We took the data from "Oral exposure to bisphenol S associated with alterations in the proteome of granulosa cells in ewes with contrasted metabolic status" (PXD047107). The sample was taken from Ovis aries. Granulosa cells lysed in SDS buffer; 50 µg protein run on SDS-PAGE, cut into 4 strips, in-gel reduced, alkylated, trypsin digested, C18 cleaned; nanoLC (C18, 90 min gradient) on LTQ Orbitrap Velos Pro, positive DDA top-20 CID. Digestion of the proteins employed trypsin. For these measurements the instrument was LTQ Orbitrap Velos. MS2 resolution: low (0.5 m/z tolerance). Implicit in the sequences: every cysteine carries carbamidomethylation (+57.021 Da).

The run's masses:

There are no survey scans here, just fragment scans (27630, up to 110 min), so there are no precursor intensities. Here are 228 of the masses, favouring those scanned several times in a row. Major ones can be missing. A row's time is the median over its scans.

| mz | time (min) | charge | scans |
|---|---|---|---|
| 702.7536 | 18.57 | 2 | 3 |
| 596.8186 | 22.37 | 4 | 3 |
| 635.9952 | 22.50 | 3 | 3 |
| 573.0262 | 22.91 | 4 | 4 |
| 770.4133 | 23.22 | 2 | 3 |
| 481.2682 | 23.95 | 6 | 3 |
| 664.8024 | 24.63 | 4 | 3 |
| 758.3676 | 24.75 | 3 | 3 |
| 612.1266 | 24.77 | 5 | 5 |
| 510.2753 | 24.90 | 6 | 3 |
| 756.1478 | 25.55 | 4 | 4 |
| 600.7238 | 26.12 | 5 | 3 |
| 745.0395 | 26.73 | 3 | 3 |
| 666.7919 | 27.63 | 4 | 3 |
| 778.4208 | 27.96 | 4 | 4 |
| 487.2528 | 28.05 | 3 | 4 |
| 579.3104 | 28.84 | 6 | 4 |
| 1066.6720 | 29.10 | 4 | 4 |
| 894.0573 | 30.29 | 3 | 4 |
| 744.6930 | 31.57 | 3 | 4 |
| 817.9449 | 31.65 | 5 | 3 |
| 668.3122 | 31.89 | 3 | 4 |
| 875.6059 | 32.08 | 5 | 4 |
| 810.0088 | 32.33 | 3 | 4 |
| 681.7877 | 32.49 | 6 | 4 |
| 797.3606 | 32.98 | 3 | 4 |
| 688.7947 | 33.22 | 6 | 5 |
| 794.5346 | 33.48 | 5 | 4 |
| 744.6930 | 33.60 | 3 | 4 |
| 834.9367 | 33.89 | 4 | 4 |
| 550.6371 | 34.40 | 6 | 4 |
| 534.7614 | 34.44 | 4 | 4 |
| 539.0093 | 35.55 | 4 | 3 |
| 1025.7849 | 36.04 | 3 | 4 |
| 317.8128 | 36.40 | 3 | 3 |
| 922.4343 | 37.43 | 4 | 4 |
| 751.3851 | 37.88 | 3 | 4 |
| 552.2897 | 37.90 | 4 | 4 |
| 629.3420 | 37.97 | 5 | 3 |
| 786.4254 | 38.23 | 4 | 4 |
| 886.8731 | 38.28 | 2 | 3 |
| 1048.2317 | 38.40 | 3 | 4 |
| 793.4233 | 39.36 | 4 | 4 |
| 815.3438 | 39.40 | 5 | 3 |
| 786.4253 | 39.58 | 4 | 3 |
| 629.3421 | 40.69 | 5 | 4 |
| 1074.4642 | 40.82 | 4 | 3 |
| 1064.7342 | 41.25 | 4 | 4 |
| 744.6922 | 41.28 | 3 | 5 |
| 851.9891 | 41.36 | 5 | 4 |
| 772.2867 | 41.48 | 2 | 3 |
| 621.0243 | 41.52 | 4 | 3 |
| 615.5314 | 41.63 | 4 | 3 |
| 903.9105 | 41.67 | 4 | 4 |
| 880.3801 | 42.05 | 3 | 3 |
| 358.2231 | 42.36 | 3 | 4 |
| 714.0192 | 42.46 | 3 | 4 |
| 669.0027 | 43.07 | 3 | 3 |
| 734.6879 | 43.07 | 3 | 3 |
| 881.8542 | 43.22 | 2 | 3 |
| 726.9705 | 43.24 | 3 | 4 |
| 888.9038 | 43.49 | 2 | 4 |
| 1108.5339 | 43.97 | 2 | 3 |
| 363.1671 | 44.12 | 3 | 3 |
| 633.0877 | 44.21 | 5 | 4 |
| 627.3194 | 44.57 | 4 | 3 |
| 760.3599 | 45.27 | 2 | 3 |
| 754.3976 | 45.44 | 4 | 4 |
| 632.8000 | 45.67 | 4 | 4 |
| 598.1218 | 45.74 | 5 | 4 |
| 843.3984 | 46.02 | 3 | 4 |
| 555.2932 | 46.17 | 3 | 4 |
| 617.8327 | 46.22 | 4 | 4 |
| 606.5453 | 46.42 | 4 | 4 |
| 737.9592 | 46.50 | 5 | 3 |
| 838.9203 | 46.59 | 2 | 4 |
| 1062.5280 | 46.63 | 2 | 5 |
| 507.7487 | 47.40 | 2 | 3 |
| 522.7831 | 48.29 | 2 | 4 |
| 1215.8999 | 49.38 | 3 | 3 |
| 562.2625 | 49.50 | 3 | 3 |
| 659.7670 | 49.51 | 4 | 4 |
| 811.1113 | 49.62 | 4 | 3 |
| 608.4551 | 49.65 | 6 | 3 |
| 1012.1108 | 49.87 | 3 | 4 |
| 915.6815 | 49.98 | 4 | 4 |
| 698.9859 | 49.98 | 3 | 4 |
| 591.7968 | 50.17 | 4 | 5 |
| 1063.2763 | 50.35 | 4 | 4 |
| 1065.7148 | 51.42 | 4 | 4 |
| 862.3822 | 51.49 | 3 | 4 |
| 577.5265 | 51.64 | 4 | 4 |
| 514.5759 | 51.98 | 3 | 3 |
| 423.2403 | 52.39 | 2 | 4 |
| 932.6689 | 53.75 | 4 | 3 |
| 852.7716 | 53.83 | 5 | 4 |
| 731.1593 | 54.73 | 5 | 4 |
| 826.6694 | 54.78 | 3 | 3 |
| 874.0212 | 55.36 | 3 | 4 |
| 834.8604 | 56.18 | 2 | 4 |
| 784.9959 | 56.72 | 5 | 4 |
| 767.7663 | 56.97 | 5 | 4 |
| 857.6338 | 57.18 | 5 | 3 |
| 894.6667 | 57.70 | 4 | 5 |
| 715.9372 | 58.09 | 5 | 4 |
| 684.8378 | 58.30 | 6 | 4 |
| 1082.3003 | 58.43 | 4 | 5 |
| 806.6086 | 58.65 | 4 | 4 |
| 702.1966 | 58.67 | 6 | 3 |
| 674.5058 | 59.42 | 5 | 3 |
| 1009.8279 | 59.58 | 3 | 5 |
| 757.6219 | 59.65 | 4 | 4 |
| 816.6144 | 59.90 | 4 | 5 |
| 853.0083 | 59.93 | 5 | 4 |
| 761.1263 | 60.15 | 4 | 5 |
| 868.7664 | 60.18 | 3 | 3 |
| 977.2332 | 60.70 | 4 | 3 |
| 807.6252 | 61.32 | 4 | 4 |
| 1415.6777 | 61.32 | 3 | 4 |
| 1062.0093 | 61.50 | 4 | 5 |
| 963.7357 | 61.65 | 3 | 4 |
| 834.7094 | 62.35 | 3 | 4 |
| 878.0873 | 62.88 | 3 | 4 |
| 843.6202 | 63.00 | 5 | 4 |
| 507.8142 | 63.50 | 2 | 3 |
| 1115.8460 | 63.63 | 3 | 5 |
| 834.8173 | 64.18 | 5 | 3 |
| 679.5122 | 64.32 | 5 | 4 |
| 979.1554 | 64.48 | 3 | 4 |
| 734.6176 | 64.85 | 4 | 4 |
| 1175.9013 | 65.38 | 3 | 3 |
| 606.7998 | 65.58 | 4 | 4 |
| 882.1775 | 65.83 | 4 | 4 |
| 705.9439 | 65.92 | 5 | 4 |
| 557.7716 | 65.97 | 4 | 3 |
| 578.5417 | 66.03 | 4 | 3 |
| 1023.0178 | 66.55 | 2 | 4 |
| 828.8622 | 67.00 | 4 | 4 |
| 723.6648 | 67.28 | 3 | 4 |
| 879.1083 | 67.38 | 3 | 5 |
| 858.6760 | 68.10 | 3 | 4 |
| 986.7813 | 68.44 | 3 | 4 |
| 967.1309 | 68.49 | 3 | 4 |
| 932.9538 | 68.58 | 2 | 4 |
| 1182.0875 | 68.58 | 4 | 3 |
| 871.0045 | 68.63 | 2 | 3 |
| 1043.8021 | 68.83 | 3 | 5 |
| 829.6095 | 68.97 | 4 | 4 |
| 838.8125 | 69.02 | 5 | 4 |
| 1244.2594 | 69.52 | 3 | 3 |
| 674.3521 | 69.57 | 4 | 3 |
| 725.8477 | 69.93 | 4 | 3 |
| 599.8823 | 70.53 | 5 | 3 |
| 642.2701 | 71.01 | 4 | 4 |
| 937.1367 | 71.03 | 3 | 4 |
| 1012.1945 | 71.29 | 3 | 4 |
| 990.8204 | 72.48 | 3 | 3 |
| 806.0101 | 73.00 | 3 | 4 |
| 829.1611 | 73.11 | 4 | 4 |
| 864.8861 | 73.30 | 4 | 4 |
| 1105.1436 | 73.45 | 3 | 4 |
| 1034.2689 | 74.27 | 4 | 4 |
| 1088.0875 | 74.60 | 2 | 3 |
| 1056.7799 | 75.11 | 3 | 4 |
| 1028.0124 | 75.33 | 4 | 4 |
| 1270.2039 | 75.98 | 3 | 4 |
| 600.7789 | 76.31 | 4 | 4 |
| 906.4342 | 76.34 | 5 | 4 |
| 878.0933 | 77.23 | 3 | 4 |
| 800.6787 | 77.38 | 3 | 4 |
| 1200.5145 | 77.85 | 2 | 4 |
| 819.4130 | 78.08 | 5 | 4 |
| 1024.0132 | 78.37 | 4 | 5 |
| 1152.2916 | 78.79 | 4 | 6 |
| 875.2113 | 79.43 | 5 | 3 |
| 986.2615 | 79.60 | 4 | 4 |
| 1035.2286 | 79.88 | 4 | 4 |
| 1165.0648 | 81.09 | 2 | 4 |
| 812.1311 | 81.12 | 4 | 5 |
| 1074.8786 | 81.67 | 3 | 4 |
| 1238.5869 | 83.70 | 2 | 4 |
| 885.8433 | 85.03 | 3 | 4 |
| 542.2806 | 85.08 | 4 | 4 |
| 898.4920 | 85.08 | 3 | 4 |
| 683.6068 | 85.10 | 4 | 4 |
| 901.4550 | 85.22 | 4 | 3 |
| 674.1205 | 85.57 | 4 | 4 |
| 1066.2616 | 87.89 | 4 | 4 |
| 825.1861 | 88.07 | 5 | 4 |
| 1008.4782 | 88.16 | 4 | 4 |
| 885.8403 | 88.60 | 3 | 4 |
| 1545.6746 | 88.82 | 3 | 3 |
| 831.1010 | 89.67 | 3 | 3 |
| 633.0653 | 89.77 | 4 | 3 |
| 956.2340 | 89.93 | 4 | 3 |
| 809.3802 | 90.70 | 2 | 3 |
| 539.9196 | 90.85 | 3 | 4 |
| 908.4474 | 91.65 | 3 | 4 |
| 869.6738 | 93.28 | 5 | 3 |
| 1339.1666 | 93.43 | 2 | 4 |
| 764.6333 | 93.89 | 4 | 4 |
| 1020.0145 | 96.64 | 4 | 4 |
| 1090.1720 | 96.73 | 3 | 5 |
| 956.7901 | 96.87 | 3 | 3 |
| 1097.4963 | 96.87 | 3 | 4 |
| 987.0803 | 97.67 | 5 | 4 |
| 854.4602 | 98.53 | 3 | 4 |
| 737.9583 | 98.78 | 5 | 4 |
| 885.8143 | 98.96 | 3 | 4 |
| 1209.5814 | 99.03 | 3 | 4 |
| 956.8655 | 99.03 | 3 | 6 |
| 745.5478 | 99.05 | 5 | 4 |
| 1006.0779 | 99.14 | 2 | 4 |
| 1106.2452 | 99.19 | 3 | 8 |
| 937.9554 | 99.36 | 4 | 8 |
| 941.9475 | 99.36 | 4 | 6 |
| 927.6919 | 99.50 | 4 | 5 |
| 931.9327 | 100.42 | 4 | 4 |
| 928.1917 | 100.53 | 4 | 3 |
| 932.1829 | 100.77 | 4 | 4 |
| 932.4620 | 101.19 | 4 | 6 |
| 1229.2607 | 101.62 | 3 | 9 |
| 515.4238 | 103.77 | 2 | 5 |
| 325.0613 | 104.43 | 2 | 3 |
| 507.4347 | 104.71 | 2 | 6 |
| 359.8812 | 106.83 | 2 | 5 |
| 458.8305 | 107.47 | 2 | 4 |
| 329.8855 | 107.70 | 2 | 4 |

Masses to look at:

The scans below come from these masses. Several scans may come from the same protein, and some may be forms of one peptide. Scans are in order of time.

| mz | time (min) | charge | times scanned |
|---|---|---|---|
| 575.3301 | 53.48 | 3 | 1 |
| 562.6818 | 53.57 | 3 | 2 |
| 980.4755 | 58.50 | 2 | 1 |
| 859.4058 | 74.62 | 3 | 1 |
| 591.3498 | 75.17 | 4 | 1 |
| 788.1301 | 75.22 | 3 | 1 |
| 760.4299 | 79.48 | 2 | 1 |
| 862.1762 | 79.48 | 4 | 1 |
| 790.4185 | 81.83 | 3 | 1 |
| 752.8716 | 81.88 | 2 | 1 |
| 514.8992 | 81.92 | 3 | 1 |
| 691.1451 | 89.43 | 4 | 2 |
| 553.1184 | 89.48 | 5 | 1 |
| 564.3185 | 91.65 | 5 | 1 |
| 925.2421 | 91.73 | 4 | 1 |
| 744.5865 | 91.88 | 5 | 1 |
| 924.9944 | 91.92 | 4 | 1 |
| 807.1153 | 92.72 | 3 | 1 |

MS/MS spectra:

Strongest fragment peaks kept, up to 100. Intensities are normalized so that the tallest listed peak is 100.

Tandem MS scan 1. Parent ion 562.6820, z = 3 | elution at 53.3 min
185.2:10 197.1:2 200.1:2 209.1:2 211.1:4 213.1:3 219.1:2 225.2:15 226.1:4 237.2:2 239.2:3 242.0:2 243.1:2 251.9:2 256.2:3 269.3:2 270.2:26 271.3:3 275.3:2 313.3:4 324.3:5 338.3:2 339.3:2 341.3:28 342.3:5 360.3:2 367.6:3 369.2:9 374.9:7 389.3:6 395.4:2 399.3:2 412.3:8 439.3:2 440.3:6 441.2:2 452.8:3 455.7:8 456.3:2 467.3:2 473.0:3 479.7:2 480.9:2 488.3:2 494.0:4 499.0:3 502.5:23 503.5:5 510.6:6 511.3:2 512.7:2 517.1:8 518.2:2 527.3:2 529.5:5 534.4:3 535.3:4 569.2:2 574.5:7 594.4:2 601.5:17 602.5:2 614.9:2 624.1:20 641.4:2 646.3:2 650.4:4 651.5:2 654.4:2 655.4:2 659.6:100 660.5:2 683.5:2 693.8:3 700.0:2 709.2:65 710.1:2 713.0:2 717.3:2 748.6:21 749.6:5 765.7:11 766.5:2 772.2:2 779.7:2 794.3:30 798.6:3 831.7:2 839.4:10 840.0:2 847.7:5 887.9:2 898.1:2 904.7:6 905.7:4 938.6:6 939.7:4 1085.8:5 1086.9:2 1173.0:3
Call: VGLVAVDKGVFVLNKK [99%]
From: Complement C3 (JEQ12_016412, A0A836AC75)
Assigned peaks: 185.2 b4++, 270.2 b3, 275.3 y2, 341.3 a4, 369.2 b4, 389.3 y3, 440.3 b5, 441.2 b5 isotope, 452.8 y8++, 502.5 y4, 503.5 y4 isotope, 517.1 y9++, 574.5 y10++, 601.5 y5, 602.5 y5 isotope, 624.1 y11++, 654.4 b7, 659.6 y12++, 709.2 y13++, 748.6 y6, 749.6 y6 isotope, 765.7 y14++, 794.3 y15++, 839.4 b9, 847.7 y7, 904.7 y8, 905.7 y8 isotope, 938.6 b10, 939.7 b10 isotope, 1085.8 b11, 1086.9 b11 isotope

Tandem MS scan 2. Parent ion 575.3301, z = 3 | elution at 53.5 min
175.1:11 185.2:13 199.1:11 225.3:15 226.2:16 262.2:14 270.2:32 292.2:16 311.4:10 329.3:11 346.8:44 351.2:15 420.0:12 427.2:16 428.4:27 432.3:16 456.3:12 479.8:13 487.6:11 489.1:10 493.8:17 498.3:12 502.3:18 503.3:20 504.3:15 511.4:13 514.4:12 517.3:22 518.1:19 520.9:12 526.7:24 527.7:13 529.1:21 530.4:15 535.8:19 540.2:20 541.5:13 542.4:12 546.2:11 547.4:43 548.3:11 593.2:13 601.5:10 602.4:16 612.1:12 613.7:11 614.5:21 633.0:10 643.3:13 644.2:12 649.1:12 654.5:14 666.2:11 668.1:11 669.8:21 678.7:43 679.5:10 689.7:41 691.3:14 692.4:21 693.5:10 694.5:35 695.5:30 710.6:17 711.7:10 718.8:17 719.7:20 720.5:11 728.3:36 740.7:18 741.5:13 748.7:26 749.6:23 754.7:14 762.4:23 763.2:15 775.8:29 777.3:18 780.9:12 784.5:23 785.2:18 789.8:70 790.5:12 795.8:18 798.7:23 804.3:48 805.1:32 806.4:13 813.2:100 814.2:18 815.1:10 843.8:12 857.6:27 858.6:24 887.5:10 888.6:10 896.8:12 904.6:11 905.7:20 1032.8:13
Compared with scan 1, this peptide measures about 37.94 Da heavier. Recurring here: scan 1's b3, y4, y5, y6 and y8. Moved by the same mass, divided by the ion's charge: scan 1's b7 to 692.4, y12++ to 678.7, y13++ to 728.3, y14++ to 784.5, y15++ to 813.2.
Call: VGLVAVDKGVFVLNKK with a calcium ion in place of two protons (+37.947 Da); the site is not settled [90%]
From: Complement C3 (JEQ12_016412, A0A836AC75)
Assigned peaks: 270.2 b3, 346.8 b7++, 489.1 b10++, 502.3 y4, 601.5 y5, 612.1 b12++, 678.7 y12++, 692.4 b7, 693.5 b7 isotope, 728.3 y13++, 748.7 y6, 784.5 y14++, 789.8 b15++, 813.2 y15++, 904.6 y8, 1032.8 y9

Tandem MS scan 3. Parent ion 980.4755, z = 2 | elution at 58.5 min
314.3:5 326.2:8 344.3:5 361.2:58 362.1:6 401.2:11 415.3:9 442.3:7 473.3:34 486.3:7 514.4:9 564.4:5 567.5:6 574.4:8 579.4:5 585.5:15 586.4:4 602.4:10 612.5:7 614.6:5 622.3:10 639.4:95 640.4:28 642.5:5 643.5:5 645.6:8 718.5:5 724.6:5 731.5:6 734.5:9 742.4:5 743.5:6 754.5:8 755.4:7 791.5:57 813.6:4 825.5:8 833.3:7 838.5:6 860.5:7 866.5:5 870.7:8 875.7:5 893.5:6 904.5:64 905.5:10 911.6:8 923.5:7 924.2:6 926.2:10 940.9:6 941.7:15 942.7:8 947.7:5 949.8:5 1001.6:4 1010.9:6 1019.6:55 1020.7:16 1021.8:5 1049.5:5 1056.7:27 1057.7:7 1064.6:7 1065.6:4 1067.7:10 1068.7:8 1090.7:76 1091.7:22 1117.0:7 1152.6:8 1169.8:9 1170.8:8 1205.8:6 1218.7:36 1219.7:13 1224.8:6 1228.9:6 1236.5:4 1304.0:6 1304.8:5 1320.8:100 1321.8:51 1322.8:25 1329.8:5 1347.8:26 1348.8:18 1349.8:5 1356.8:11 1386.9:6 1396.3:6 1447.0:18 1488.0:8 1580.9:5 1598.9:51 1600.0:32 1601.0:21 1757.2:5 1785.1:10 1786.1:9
Call: IWDVVEKADIGCTPGSGR [90%]
From: Complement C3 (JEQ12_016412, A0A836AC75)
Assigned peaks: 415.3 b3, 473.3 y5, 514.4 b4, 574.4 y6, 585.5 a5, 724.6 b6-H2O, 734.5 y7, 742.4 b6, 791.5 y8, 870.7 b7, 904.5 y9, 905.5 y9 isotope, 924.2 y17++, 941.7 b8, 942.7 b8 isotope, 1001.6 y10-H2O, 1019.6 y10, 1020.7 y10 isotope, 1056.7 b9, 1057.7 b9 isotope, 1090.7 y11, 1091.7 y11 isotope, 1169.8 b10, 1218.7 y12, 1219.7 y12 isotope, 1329.8 y13-H2O, 1347.8 y13, 1348.8 y13 isotope, 1386.9 b12, 1447.0 y14, 1488.0 b13

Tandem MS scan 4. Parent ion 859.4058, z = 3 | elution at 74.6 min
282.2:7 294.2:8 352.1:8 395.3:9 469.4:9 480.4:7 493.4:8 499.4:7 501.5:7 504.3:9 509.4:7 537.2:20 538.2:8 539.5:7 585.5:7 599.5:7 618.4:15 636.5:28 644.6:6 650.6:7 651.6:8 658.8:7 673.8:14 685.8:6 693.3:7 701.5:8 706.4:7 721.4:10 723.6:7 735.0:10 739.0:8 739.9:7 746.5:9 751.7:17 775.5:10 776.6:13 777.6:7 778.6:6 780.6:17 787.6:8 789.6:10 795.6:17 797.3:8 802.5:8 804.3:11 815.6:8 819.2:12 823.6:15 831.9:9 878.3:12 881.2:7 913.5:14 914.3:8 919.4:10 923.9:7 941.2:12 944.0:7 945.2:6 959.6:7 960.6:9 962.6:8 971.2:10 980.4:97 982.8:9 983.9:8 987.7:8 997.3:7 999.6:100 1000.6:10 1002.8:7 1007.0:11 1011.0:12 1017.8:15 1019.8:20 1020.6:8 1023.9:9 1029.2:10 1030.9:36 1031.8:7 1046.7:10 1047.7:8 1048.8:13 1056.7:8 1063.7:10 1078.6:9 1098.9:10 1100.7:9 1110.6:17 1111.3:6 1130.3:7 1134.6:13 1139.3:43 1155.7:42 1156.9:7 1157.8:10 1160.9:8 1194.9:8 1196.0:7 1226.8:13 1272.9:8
Call: ADIGCTPGSGRDYAGVFTDAGLTFK [99%]
From: Complement C3 (JEQ12_016412, A0A836AC75)
Assigned peaks: 294.2 y2, 395.3 y3, 499.4 b5-H2O, 618.4 b6, 636.5 y6, 751.7 y7, 780.6 b16-H2O++, 789.6 b16++, 913.5 b18++, 971.2 b19++ or y19-H2O++, 980.4 y19++, 999.6 y9, 1000.6 y9 isotope, 1030.9 y20++, 1110.6 y21++, 1139.3 y22++, 1155.7 y11, 1156.9 y11 isotope, 1226.8 y12

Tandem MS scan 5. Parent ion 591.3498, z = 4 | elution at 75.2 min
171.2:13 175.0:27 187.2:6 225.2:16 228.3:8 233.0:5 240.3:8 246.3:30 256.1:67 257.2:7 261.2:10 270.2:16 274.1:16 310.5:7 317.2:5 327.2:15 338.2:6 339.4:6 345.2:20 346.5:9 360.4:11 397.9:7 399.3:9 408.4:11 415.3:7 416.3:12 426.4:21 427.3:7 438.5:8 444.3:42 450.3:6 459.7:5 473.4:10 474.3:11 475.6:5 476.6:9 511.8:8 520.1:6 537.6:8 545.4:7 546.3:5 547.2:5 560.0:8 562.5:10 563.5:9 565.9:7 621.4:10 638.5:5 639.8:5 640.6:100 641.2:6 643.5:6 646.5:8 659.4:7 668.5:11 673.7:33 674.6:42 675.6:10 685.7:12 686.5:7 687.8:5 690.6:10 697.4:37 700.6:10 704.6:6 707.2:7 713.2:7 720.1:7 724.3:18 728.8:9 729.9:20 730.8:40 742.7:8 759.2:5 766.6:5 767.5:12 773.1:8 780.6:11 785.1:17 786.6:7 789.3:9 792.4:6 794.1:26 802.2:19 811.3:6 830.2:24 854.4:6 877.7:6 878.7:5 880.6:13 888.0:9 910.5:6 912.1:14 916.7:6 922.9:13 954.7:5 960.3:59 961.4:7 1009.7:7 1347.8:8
Call: SSVAVPYVIVPLKVGLHEVEVK [99%]
From: Complement C3 (JEQ12_016412, A0A836AC75)
Assigned peaks: 175.0 b2, 246.3 y2 or a3, 256.1 b3-H2O, 274.1 b3, 327.2 b4-H2O, 345.2 b4, 416.3 a5, 444.3 b5, 474.3 y4, 640.6 y17+++, 668.5 b13-H2O++, 673.7 y18+++, 674.6 y12++, 697.4 y19+++, 724.3 y13++ or y20-H2O+++, 780.6 y14++, 830.2 y15++, 880.6 b17++, 910.5 y8, 960.3 y17++, 1347.8 y12

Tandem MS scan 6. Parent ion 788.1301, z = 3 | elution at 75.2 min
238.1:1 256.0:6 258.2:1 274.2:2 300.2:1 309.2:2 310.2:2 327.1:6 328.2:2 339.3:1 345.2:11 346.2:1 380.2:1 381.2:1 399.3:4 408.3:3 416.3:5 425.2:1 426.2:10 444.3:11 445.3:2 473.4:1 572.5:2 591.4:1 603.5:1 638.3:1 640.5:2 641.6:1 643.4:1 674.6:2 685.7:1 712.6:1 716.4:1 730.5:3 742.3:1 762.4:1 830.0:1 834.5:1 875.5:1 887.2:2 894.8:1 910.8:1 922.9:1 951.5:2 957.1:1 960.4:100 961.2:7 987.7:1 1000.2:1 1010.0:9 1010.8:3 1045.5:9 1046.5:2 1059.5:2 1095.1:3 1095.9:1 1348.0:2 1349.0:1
The same neutral mass as scan 5, at another charge and at about the same time. Recurring here: scan 5's b4, b5, y12 and y17++.
Call: SSVAVPYVIVPLKVGLHEVEVK [99%]
From: Complement C3 (JEQ12_016412, A0A836AC75)
Assigned peaks: 327.1 b4-H2O, 345.2 b4, 416.3 a5, 426.2 b5-H2O, 444.3 b5, 445.3 b5 isotope, 730.5 y20+++, 960.4 y17++, 1010.0 y18++, 1045.5 y19++, 1095.1 y20++, 1348.0 y12, 1349.0 y12 isotope

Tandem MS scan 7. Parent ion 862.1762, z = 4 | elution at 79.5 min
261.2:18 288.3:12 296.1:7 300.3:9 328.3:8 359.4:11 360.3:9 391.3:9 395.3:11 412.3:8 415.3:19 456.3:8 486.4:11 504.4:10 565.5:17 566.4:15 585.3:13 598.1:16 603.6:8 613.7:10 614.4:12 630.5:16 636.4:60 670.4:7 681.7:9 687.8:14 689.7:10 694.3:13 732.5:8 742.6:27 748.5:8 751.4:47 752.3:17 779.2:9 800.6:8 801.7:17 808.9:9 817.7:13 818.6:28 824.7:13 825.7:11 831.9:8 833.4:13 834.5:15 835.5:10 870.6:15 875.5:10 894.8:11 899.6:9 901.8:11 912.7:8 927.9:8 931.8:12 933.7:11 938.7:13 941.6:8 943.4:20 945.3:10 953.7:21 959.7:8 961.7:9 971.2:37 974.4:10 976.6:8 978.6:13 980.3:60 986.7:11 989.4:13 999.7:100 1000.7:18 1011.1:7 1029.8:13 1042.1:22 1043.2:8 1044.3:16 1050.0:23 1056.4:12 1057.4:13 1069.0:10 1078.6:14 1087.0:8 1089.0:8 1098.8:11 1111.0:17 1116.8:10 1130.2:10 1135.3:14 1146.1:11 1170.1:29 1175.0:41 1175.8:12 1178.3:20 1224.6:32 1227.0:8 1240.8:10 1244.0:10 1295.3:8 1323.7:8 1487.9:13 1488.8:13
Against scan 4, this peptide measures about 869.48 Da heavier. Recurring here: scan 4's y3, y6, y7, y9 and y19++. Shifted by that mass, divided by the ion's charge: that scan's b6 to 1487.9 (b13 here), b16++ to 1224.6 (b23++ here).
Call: IWDVVEKADIGCTPGSGRDYAGVFTDAGLTFK [99%]
From: Complement C3 (JEQ12_016412, A0A836AC75)
Assigned peaks: 300.3 b2, 395.3 y3, 415.3 b3, 565.5 y5, 636.4 y6, 687.8 y20+++, 742.6 b6, 751.4 y7, 752.3 y7 isotope, 870.6 b7, 931.8 y18++, 941.6 b8, 971.2 y19-H2O++ or b18++, 980.3 y19++, 999.7 y9, 1000.7 y9 isotope, 1098.8 y10, 1111.0 y21++ or b20++, 1175.0 b22++, 1224.6 b23++, 1487.9 b13, 1488.8 b13 isotope

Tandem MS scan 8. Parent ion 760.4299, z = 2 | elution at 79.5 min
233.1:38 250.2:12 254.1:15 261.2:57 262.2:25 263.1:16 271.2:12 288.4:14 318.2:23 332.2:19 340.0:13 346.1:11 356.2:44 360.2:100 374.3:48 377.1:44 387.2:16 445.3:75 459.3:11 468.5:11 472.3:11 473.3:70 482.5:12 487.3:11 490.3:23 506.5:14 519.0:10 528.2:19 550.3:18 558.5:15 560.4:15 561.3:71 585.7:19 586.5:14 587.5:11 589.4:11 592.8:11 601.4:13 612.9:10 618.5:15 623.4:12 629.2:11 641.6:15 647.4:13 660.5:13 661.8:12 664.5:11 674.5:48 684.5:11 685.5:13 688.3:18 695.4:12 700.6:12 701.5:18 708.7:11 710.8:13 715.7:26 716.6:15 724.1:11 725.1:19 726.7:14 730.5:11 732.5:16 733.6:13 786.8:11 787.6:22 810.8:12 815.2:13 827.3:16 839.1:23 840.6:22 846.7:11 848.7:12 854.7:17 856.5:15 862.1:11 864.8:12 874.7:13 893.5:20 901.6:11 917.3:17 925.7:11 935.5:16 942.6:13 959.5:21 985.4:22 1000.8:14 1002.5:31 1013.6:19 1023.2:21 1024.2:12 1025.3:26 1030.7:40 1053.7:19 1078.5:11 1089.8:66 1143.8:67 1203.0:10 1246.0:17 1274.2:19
Call: VFALSTNLIAIDSR [99%]
From: Complement C3 (JEQ12_016412, A0A836AC75)
Assigned peaks: 262.2 y2, 318.2 b3, 360.2 y3-NH3, 377.1 y3, 472.3 y4-H2O, 473.3 y4-NH3, 490.3 y4, 561.3 y5, 601.4 b6-H2O, 674.5 y6, 787.6 y7, 901.6 y8, 942.6 b9-NH3, 1002.5 y9, 1013.6 b10-NH3, 1030.7 b10, 1089.8 y10, 1143.8 b11

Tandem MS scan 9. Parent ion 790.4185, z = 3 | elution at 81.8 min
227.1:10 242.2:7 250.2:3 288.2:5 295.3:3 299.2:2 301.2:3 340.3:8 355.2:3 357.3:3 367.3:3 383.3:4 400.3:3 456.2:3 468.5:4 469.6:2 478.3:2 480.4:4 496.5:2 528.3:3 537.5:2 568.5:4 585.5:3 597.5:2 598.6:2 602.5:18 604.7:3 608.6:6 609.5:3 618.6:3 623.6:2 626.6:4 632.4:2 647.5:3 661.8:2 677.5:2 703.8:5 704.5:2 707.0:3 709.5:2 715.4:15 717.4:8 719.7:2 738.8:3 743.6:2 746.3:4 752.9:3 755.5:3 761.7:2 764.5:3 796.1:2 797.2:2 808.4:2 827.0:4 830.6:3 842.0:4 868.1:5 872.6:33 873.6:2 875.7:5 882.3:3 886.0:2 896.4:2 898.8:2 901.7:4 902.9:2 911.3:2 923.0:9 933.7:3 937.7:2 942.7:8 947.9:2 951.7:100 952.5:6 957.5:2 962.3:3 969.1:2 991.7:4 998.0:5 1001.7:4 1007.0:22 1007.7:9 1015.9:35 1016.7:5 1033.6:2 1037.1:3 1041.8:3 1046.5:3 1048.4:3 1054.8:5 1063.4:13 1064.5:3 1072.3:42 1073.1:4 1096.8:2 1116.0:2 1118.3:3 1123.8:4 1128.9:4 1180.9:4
Call: ILLQGTPVAEMAEDAIDGERLK [99%]
From: Complement C3 (JEQ12_016412, A0A836AC75)
Assigned peaks: 227.1 b2, 242.2 y2-H2O, 340.3 b3, 602.5 y5, 715.4 y20+++, 717.4 y6, 738.8 y13++, 872.6 y16++, 923.0 y17++, 951.7 y18++, 1015.9 y19++, 1063.4 y20-H2O++ or y20-NH3++, 1072.3 y20++

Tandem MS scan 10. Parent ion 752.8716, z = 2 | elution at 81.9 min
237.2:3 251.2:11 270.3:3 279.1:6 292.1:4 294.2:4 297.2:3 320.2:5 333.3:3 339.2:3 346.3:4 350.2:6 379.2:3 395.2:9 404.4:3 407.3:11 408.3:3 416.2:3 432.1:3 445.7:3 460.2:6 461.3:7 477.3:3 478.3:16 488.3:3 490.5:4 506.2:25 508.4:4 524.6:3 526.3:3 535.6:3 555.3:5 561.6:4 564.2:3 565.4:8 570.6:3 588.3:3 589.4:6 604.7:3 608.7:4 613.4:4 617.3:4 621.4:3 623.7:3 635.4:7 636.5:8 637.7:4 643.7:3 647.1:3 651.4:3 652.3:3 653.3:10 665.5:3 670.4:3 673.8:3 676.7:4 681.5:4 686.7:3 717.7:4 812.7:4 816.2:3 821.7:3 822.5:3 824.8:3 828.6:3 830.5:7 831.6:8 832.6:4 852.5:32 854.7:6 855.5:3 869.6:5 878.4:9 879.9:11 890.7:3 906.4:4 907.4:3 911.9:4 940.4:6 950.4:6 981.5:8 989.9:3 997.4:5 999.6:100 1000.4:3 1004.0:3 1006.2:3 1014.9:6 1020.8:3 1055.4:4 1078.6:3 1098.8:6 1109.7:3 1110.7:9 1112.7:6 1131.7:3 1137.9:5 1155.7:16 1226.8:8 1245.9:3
Against scan 4, the neutral mass is about 1071.47 Da lighter. Shared peaks include that scan's y2, y3, y6, y9, y11 and y12.
Call: DYAGVFTDAGLTFK [99%]
From: Complement C3 (JEQ12_016412, A0A836AC75)
Assigned peaks: 251.2 a2, 279.1 b2, 294.2 y2, 350.2 b3, 395.2 y3, 407.3 b4, 408.3 b4 isotope, 478.3 a5, 488.3 b5-H2O, 506.2 b5, 508.4 y4, 565.4 y5, 635.4 b6-H2O, 636.5 y6, 637.7 y6 isotope, 653.3 b6, 852.5 y8, 940.4 b9, 999.6 y9, 1000.4 y9 isotope, 1110.7 b11, 1155.7 y11, 1226.8 y12

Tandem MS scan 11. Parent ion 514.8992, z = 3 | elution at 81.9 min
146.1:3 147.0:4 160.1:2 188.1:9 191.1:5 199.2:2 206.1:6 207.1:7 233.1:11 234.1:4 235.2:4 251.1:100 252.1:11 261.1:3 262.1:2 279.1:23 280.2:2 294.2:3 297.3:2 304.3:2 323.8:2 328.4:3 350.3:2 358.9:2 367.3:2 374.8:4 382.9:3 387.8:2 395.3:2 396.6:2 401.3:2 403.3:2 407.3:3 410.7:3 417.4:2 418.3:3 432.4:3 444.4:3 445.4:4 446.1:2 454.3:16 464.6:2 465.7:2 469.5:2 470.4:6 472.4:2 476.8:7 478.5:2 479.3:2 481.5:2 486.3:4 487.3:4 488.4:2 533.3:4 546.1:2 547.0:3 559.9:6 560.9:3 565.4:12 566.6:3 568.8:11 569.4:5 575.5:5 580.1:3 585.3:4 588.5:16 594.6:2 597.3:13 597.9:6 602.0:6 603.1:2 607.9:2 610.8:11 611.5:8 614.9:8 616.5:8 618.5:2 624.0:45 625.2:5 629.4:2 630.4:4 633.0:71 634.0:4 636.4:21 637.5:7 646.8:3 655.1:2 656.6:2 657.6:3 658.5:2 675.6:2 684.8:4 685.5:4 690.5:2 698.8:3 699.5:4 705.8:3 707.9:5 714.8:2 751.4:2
Relative to scan 10, this peptide measures about 37.95 Da heavier. The peaks in common include scan 10's b2, y2, y5 and y6.
Call: DYAGVFTDAGLTFK + a calcium ion in place of two protons (+37.947 Da) (site open) [90%]
From: Complement C3 (JEQ12_016412, A0A836AC75)
Assigned peaks: 147.0 y1, 251.1 a2, 279.1 b2, 294.2 y2, 454.3 b8++, 565.4 y5, 566.6 y5 isotope, 568.8 y10++, 588.5 y11-H2O++, 597.3 y11++, 624.0 y12-H2O++, 633.0 y12++, 636.4 y6, 637.5 y6 isotope

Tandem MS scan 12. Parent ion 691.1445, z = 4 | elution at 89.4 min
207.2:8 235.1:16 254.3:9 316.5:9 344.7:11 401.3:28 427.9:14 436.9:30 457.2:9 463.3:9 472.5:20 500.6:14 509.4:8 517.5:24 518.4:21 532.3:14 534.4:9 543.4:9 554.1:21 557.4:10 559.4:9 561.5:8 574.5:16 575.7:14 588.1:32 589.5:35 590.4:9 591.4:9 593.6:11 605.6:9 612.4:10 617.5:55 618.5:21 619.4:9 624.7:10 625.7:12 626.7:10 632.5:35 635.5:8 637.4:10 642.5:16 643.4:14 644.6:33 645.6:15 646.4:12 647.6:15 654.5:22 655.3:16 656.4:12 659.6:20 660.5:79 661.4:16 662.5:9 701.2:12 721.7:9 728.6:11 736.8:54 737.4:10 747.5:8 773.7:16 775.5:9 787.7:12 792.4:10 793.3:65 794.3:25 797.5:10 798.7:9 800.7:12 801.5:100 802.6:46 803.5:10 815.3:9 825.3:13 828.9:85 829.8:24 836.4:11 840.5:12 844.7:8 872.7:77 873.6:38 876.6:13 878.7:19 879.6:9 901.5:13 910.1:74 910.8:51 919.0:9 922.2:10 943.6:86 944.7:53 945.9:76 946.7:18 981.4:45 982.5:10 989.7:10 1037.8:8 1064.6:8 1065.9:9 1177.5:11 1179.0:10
Call: RPYTVAIAAYALALLGKLEDDRLTK [99%]
From: Complement C3 (JEQ12_016412, A0A836AC75)
Assigned peaks: 254.3 b2, 401.3 b7++, 436.9 b8++, 472.5 b9++, 517.5 y4, 554.1 b10++, 588.1 y10++, 589.5 b11++, 617.5 b5, 618.5 b5 isotope, 632.5 y5, 635.5 y11-H2O++, 644.6 y11++, 701.2 y12++, 736.8 y13++, 747.5 y6, 793.3 y14++, 801.5 b7 or b22+++, 828.9 y15++, 844.7 a8, 872.7 b8, 873.6 b8 isotope, 876.6 y7, 910.1 y16++, 943.6 b18++ or b9, 945.9 y17++, 981.4 y18++, 989.7 y8, 1037.8 y19++, 1065.9 b20++

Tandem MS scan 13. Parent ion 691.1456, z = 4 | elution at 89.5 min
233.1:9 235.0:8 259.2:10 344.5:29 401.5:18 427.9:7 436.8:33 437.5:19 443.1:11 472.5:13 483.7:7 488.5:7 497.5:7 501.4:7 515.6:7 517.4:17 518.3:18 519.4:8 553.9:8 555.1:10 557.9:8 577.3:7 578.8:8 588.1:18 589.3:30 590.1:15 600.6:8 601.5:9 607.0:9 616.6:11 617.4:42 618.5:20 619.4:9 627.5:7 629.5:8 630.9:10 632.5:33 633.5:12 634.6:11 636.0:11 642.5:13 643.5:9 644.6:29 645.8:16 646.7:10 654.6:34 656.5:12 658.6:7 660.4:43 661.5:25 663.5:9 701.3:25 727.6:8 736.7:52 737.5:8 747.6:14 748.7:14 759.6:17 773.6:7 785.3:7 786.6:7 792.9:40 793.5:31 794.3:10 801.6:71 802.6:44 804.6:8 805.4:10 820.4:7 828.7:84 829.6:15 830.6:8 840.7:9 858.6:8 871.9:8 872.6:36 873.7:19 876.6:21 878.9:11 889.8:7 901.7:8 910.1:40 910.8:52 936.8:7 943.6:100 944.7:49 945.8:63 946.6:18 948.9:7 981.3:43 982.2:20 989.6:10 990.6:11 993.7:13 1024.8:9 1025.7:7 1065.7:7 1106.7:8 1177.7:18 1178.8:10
Same precursor as scan 12 and at about the same time. The peaks in common include that scan's y11++, y12++, y13++, y14++, y15++, y16++, y17++ and y18++.
Call: RPYTVAIAAYALALLGKLEDDRLTK [99%]
From: Complement C3 (JEQ12_016412, A0A836AC75)
Assigned peaks: 401.5 b7++, 436.8 b8++, 472.5 b9++, 501.4 b4-NH3, 517.4 y4, 518.3 b4, 519.4 b4 isotope, 553.9 b10++, 588.1 y10++, 617.4 b5, 618.5 b5 isotope, 632.5 y5, 633.5 y5 isotope, 644.6 y11++, 654.6 y18+++, 701.3 y12++, 736.7 y13++, 747.6 y6, 773.6 a7, 792.9 y14++, 801.6 b7, 802.6 b7 isotope, 828.7 y15++, 858.6 y7-H2O, 872.6 b8, 873.7 b8 isotope, 876.6 y7, 910.1 y16++, 936.8 y17-H2O++, 943.6 b9 or b18++, 945.8 y17++, 981.3 y18++, 989.6 y8, 1065.7 b20++, 1106.7 b10, 1177.7 b11, 1178.8 b11 isotope

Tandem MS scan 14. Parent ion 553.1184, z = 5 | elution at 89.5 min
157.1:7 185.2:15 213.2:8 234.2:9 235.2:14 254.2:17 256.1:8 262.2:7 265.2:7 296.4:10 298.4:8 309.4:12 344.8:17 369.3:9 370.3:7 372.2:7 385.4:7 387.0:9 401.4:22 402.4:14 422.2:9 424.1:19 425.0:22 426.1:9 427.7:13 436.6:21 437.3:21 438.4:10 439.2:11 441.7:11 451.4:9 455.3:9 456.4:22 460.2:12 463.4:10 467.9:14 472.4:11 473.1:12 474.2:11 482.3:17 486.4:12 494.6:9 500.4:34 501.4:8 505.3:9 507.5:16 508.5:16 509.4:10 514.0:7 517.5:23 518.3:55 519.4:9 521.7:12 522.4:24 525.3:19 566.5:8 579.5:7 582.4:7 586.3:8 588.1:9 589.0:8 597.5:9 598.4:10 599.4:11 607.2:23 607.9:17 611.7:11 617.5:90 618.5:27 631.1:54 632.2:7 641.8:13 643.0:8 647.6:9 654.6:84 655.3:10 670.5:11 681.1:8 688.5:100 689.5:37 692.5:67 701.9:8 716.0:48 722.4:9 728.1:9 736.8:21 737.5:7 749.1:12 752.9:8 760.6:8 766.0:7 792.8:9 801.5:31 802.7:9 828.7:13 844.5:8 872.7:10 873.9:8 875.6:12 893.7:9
Same neutral mass as scan 13, in a different charge state and at about the same time. Shared peaks include scan 13's b5, b7, b7++, b9++, y4, y13++, y15++ and y18+++.
Call: RPYTVAIAAYALALLGKLEDDRLTK [99%]
From: Complement C3 (JEQ12_016412, A0A836AC75)
Assigned peaks: 254.2 b2, 309.4 b5++, 344.8 b6++, 401.4 b7++, 472.4 b9++, 500.4 b4-H2O or y4-NH3, 517.5 y4, 518.3 b4, 519.4 b4 isotope, 599.4 b5-H2O, 617.5 b5, 618.5 b5 isotope, 631.1 y17+++, 654.6 y18+++, 688.5 b6, 689.5 b6 isotope, 716.0 y20+++, 736.8 y13++, 801.5 b7, 828.7 y15++

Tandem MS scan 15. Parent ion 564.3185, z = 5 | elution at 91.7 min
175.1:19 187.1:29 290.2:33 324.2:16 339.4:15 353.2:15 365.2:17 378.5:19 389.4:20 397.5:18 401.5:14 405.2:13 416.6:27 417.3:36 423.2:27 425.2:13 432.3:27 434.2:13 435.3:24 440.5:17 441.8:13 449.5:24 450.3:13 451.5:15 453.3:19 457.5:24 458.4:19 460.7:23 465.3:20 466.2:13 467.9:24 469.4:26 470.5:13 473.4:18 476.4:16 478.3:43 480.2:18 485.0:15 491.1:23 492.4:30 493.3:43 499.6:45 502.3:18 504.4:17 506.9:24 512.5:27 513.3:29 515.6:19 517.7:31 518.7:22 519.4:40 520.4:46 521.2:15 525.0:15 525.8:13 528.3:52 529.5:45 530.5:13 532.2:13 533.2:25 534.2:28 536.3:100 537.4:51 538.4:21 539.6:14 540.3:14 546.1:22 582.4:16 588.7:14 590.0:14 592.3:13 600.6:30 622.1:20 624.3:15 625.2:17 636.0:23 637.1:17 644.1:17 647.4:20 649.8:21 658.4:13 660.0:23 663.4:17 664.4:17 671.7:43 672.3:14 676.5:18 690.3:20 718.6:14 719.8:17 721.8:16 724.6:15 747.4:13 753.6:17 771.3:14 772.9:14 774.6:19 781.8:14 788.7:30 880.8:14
Call: ELRRPYTVAIAAYALALLGKLEDDR [95%]
From: Complement C3 (JEQ12_016412, A0A836AC75)
Assigned peaks: 175.1 y1, 290.2 y2, 405.2 y3, 493.3 y13+++, 534.2 y4, 647.4 y5, 671.7 b12++, 774.6 y14++, 788.7 b14++

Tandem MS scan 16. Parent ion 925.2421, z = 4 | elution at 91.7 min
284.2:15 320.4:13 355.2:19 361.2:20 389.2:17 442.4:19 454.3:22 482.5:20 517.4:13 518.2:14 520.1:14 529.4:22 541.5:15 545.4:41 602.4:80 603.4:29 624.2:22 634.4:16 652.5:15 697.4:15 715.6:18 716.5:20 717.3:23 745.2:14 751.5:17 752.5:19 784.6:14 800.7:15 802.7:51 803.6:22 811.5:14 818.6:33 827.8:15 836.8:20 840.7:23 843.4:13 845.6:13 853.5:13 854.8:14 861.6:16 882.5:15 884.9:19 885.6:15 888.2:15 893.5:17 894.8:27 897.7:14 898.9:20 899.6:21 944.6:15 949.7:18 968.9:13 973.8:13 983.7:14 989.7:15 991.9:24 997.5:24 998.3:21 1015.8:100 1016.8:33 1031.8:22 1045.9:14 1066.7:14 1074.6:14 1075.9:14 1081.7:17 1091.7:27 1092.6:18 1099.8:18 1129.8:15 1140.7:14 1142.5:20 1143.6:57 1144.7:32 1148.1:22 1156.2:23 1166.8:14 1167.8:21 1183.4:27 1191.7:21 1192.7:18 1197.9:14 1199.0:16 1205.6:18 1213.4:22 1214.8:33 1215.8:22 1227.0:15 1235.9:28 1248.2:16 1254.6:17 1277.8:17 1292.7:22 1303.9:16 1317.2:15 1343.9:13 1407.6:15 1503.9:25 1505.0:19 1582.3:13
Call: EKDVSLTAFVLIALHEAKDICEAQVN[+0.9840]SLGPSITK [60%]; or EKDVSLTAFVLIALHEAKDICEAQVNSLGPSITK picked at isotope +1 [20%]; or EKDVSLTAFVLIALHEAKDICEAQ[+0.9840]VNSLGPSITK [10%]
From: Complement C3 (JEQ12_016412, A0A836AC75)
Assigned peaks for the leading candidate: 355.2 b3-H2O, 361.2 y3, 454.3 b4-H2O, 541.5 b5-H2O, 545.4 y5, 602.4 y6, 603.4 y6 isotope, 715.6 y7, 784.6 y8-H2O, 802.7 y8, 803.6 y8 isotope, 899.6 y9-H2O, 983.7 b18++, 1099.8 y20++, 1156.2 y21++, 1191.7 y22++, 1248.2 y23++, 1277.8 b23++

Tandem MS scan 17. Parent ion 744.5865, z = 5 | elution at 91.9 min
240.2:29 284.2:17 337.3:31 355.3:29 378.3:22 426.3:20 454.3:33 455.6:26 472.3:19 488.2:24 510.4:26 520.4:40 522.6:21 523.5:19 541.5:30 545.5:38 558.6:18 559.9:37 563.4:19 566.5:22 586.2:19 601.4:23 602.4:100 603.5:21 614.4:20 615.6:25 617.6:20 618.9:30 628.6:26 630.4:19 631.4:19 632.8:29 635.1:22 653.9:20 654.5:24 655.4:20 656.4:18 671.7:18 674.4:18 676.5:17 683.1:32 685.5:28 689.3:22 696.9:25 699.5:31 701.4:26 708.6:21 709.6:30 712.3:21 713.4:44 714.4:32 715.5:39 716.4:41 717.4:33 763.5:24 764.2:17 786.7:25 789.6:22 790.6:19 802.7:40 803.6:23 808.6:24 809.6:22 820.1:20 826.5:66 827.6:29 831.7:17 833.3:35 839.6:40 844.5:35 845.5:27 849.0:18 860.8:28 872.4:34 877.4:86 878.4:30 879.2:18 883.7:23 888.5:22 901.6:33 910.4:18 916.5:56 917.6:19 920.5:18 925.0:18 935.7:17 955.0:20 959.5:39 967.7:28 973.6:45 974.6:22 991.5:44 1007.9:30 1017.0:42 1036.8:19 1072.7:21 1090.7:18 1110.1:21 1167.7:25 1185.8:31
Call: EKDVSLTAFVLIALHEAKDICEAQVNSLGPSITK + a sodium ion in place of a proton (+21.982 Da) (site open) [90%]
From: Complement C3 (JEQ12_016412, A0A836AC75)
Assigned peaks: 454.3 b4-H2O, 472.3 b4, 545.5 y5, 602.4 y6, 603.5 y6 isotope, 715.5 y7, 802.7 y8, 803.6 y8 isotope, 826.5 b8-H2O, 827.6 b8-H2O isotope, 839.6 y23+++, 844.5 b8, 877.4 y24+++ or y16++, 916.5 y9, 917.6 y9 isotope, 959.5 y26+++, 991.5 b9, 1017.0 y28+++, 1090.7 b10, 1110.1 y20++

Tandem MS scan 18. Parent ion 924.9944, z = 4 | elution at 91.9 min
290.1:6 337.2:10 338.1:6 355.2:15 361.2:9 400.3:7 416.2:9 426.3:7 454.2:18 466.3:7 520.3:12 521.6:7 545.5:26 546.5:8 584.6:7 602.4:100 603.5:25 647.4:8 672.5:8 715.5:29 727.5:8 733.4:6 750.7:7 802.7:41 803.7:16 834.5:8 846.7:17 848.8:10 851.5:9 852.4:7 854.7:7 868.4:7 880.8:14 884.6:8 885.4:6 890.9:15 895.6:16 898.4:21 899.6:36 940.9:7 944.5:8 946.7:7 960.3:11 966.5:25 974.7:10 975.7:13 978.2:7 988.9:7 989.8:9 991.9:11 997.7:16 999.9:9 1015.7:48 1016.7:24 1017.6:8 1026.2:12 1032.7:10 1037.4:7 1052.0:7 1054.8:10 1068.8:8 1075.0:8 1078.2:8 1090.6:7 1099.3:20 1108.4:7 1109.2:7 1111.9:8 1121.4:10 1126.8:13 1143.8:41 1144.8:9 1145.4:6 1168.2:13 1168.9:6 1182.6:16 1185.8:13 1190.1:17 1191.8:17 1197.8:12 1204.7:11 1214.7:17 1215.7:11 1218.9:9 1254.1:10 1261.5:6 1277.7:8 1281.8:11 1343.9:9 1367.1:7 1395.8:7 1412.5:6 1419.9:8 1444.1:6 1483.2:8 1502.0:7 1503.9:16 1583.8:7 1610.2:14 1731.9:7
Compared with scan 17, this peptide measures about 21.95 Da lighter. The peaks in common include that scan's y5, y6, y7 and y8. Moved by the same mass, divided by the ion's charge: that scan's y20++ to 1099.3.
Call: EKDVSLTAFVLIALHEAKDICEAQVNSLGPSITK [99%]
From: Complement C3 (JEQ12_016412, A0A836AC75)
Assigned peaks: 355.2 b3-H2O, 361.2 y3, 545.5 y5, 546.5 y5 isotope, 602.4 y6, 603.5 y6 isotope, 672.5 b6, 715.5 y7, 802.7 y8, 803.7 y8 isotope, 899.6 y9-NH3, 974.7 b18-H2O++ or b9-NH3, 997.7 y10-H2O, 1015.7 y10, 1016.7 y10 isotope, 1099.3 y20++, 1126.8 y11-NH3, 1143.8 y11, 1144.8 y11 isotope, 1168.9 b21-H2O++, 1185.8 b11-H2O, 1190.1 y33+++, 1197.8 y12-NH3, 1214.7 y12, 1215.7 y12 isotope, 1277.7 b23++, 1343.9 y13, 1503.9 y14, 1731.9 y16

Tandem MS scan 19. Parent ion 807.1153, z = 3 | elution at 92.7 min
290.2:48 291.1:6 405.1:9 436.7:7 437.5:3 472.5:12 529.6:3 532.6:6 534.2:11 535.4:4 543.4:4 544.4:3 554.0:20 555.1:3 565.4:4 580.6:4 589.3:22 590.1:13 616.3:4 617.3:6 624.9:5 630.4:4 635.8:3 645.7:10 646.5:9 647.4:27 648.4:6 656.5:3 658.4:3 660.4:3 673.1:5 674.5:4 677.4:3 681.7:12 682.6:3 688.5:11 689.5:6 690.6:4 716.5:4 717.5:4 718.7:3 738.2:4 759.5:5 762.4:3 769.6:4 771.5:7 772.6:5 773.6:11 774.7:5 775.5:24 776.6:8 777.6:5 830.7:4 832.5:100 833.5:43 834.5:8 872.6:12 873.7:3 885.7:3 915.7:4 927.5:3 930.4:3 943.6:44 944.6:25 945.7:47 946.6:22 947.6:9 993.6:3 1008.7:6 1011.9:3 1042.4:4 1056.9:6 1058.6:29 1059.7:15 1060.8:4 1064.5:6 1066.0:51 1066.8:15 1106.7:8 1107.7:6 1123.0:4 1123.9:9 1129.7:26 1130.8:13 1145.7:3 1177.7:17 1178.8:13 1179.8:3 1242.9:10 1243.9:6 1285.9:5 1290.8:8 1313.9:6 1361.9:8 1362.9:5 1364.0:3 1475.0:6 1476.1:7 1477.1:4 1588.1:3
Relative to scan 12, the neutral mass is about 342.22 Da lighter. Recurring here: that scan's b8, b9++, b10++, b11++ and b20++. Moved by the same mass, divided by the ion's charge: scan 12's y5 to 290.2 (y2 here), y7 to 534.2 (y4 here), y8 to 647.4 (y5 here), y13++ to 565.4 (y10++ here).
Call: RPYTVAIAAYALALLGKLEDDR [99%]
From: Complement C3 (JEQ12_016412, A0A836AC75)
Assigned peaks: 290.2 y2, 472.5 b9++, 534.2 y4, 535.4 y4 isotope, 554.0 b10++, 565.4 y10++, 589.3 b11++, 645.7 b12++, 647.4 y5, 681.7 b13++, 688.5 b6, 689.5 b6 isotope, 773.6 a7, 775.5 y6, 776.6 y6 isotope, 832.5 y7, 833.5 y7 isotope, 872.6 b8, 873.7 b8 isotope, 915.7 a9, 927.5 y8-H2O, 943.6 b9 or b18++, 945.7 y8, 946.6 y8 isotope, 1058.6 y9, 1059.7 y9 isotope, 1066.0 b20++, 1106.7 b10, 1107.7 b10 isotope, 1129.7 y10, 1130.8 y10 isotope, 1177.7 b11, 1178.8 b11 isotope, 1242.9 y11, 1243.9 y11 isotope, 1290.8 b12, 1313.9 y12, 1361.9 b13, 1362.9 b13 isotope, 1475.0 b14, 1588.1 b15

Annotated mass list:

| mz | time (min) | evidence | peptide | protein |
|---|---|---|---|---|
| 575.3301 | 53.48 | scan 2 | VGLVAVDKGVFVLNKK with a calcium ion in place of two protons (+37.947 Da) (unlocalised) | Complement C3 (A0A836AC75) |
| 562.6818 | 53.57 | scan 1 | VGLVAVDKGVFVLNKK | Complement C3 (A0A836AC75) |
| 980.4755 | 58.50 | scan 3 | IWDVVEKADIGCTPGSGR | Complement C3 (A0A836AC75) |
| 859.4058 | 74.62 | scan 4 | ADIGCTPGSGRDYAGVFTDAGLTFK | Complement C3 (A0A836AC75) |
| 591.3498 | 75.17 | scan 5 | SSVAVPYVIVPLKVGLHEVEVK | Complement C3 (A0A836AC75) |
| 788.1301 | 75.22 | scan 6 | SSVAVPYVIVPLKVGLHEVEVK | Complement C3 (A0A836AC75) |
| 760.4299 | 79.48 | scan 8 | VFALSTNLIAIDSR | Complement C3 (A0A836AC75) |
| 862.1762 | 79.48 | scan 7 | IWDVVEKADIGCTPGSGRDYAGVFTDAGLTFK | Complement C3 (A0A836AC75) |
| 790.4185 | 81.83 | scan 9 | ILLQGTPVAEMAEDAIDGERLK | Complement C3 (A0A836AC75) |
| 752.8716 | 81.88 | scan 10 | DYAGVFTDAGLTFK | Complement C3 (A0A836AC75) |
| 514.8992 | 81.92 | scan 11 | DYAGVFTDAGLTFK, carrying a calcium ion in place of two protons (+37.947 Da) at an undetermined site | Complement C3 (A0A836AC75) |
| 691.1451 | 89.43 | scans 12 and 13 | RPYTVAIAAYALALLGKLEDDRLTK | Complement C3 (A0A836AC75) |
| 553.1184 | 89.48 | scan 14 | RPYTVAIAAYALALLGKLEDDRLTK | Complement C3 (A0A836AC75) |
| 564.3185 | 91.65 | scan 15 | ELRRPYTVAIAAYALALLGKLEDDR | Complement C3 (A0A836AC75) |
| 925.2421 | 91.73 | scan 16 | EKDVSLTAFVLIALHEAKDICEAQVN[+0.9840]SLGPSITK (modification uncertain) | Complement C3 (A0A836AC75) |
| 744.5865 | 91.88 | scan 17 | EKDVSLTAFVLIALHEAKDICEAQVNSLGPSITK, carrying a sodium ion in place of a proton (+21.982 Da) at an undetermined site | Complement C3 (A0A836AC75) |
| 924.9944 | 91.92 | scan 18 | EKDVSLTAFVLIALHEAKDICEAQVNSLGPSITK | Complement C3 (A0A836AC75) |
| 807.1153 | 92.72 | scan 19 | RPYTVAIAAYALALLGKLEDDR | Complement C3 (A0A836AC75) |

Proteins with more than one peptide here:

- Scans 1, 2, 3, 4, 5, 6, 7, 8, 9, 10, 11, 12, 13, 14, 15, 16, 17, 18 and 19: 12 peptides of Complement C3 (JEQ12_016412, A0A836AC75). These scans cover residues 566-581, 589-620, 866-887, 954-975, 1059-1072, 1112-1145 and 1156-1183 of its 1769 residues.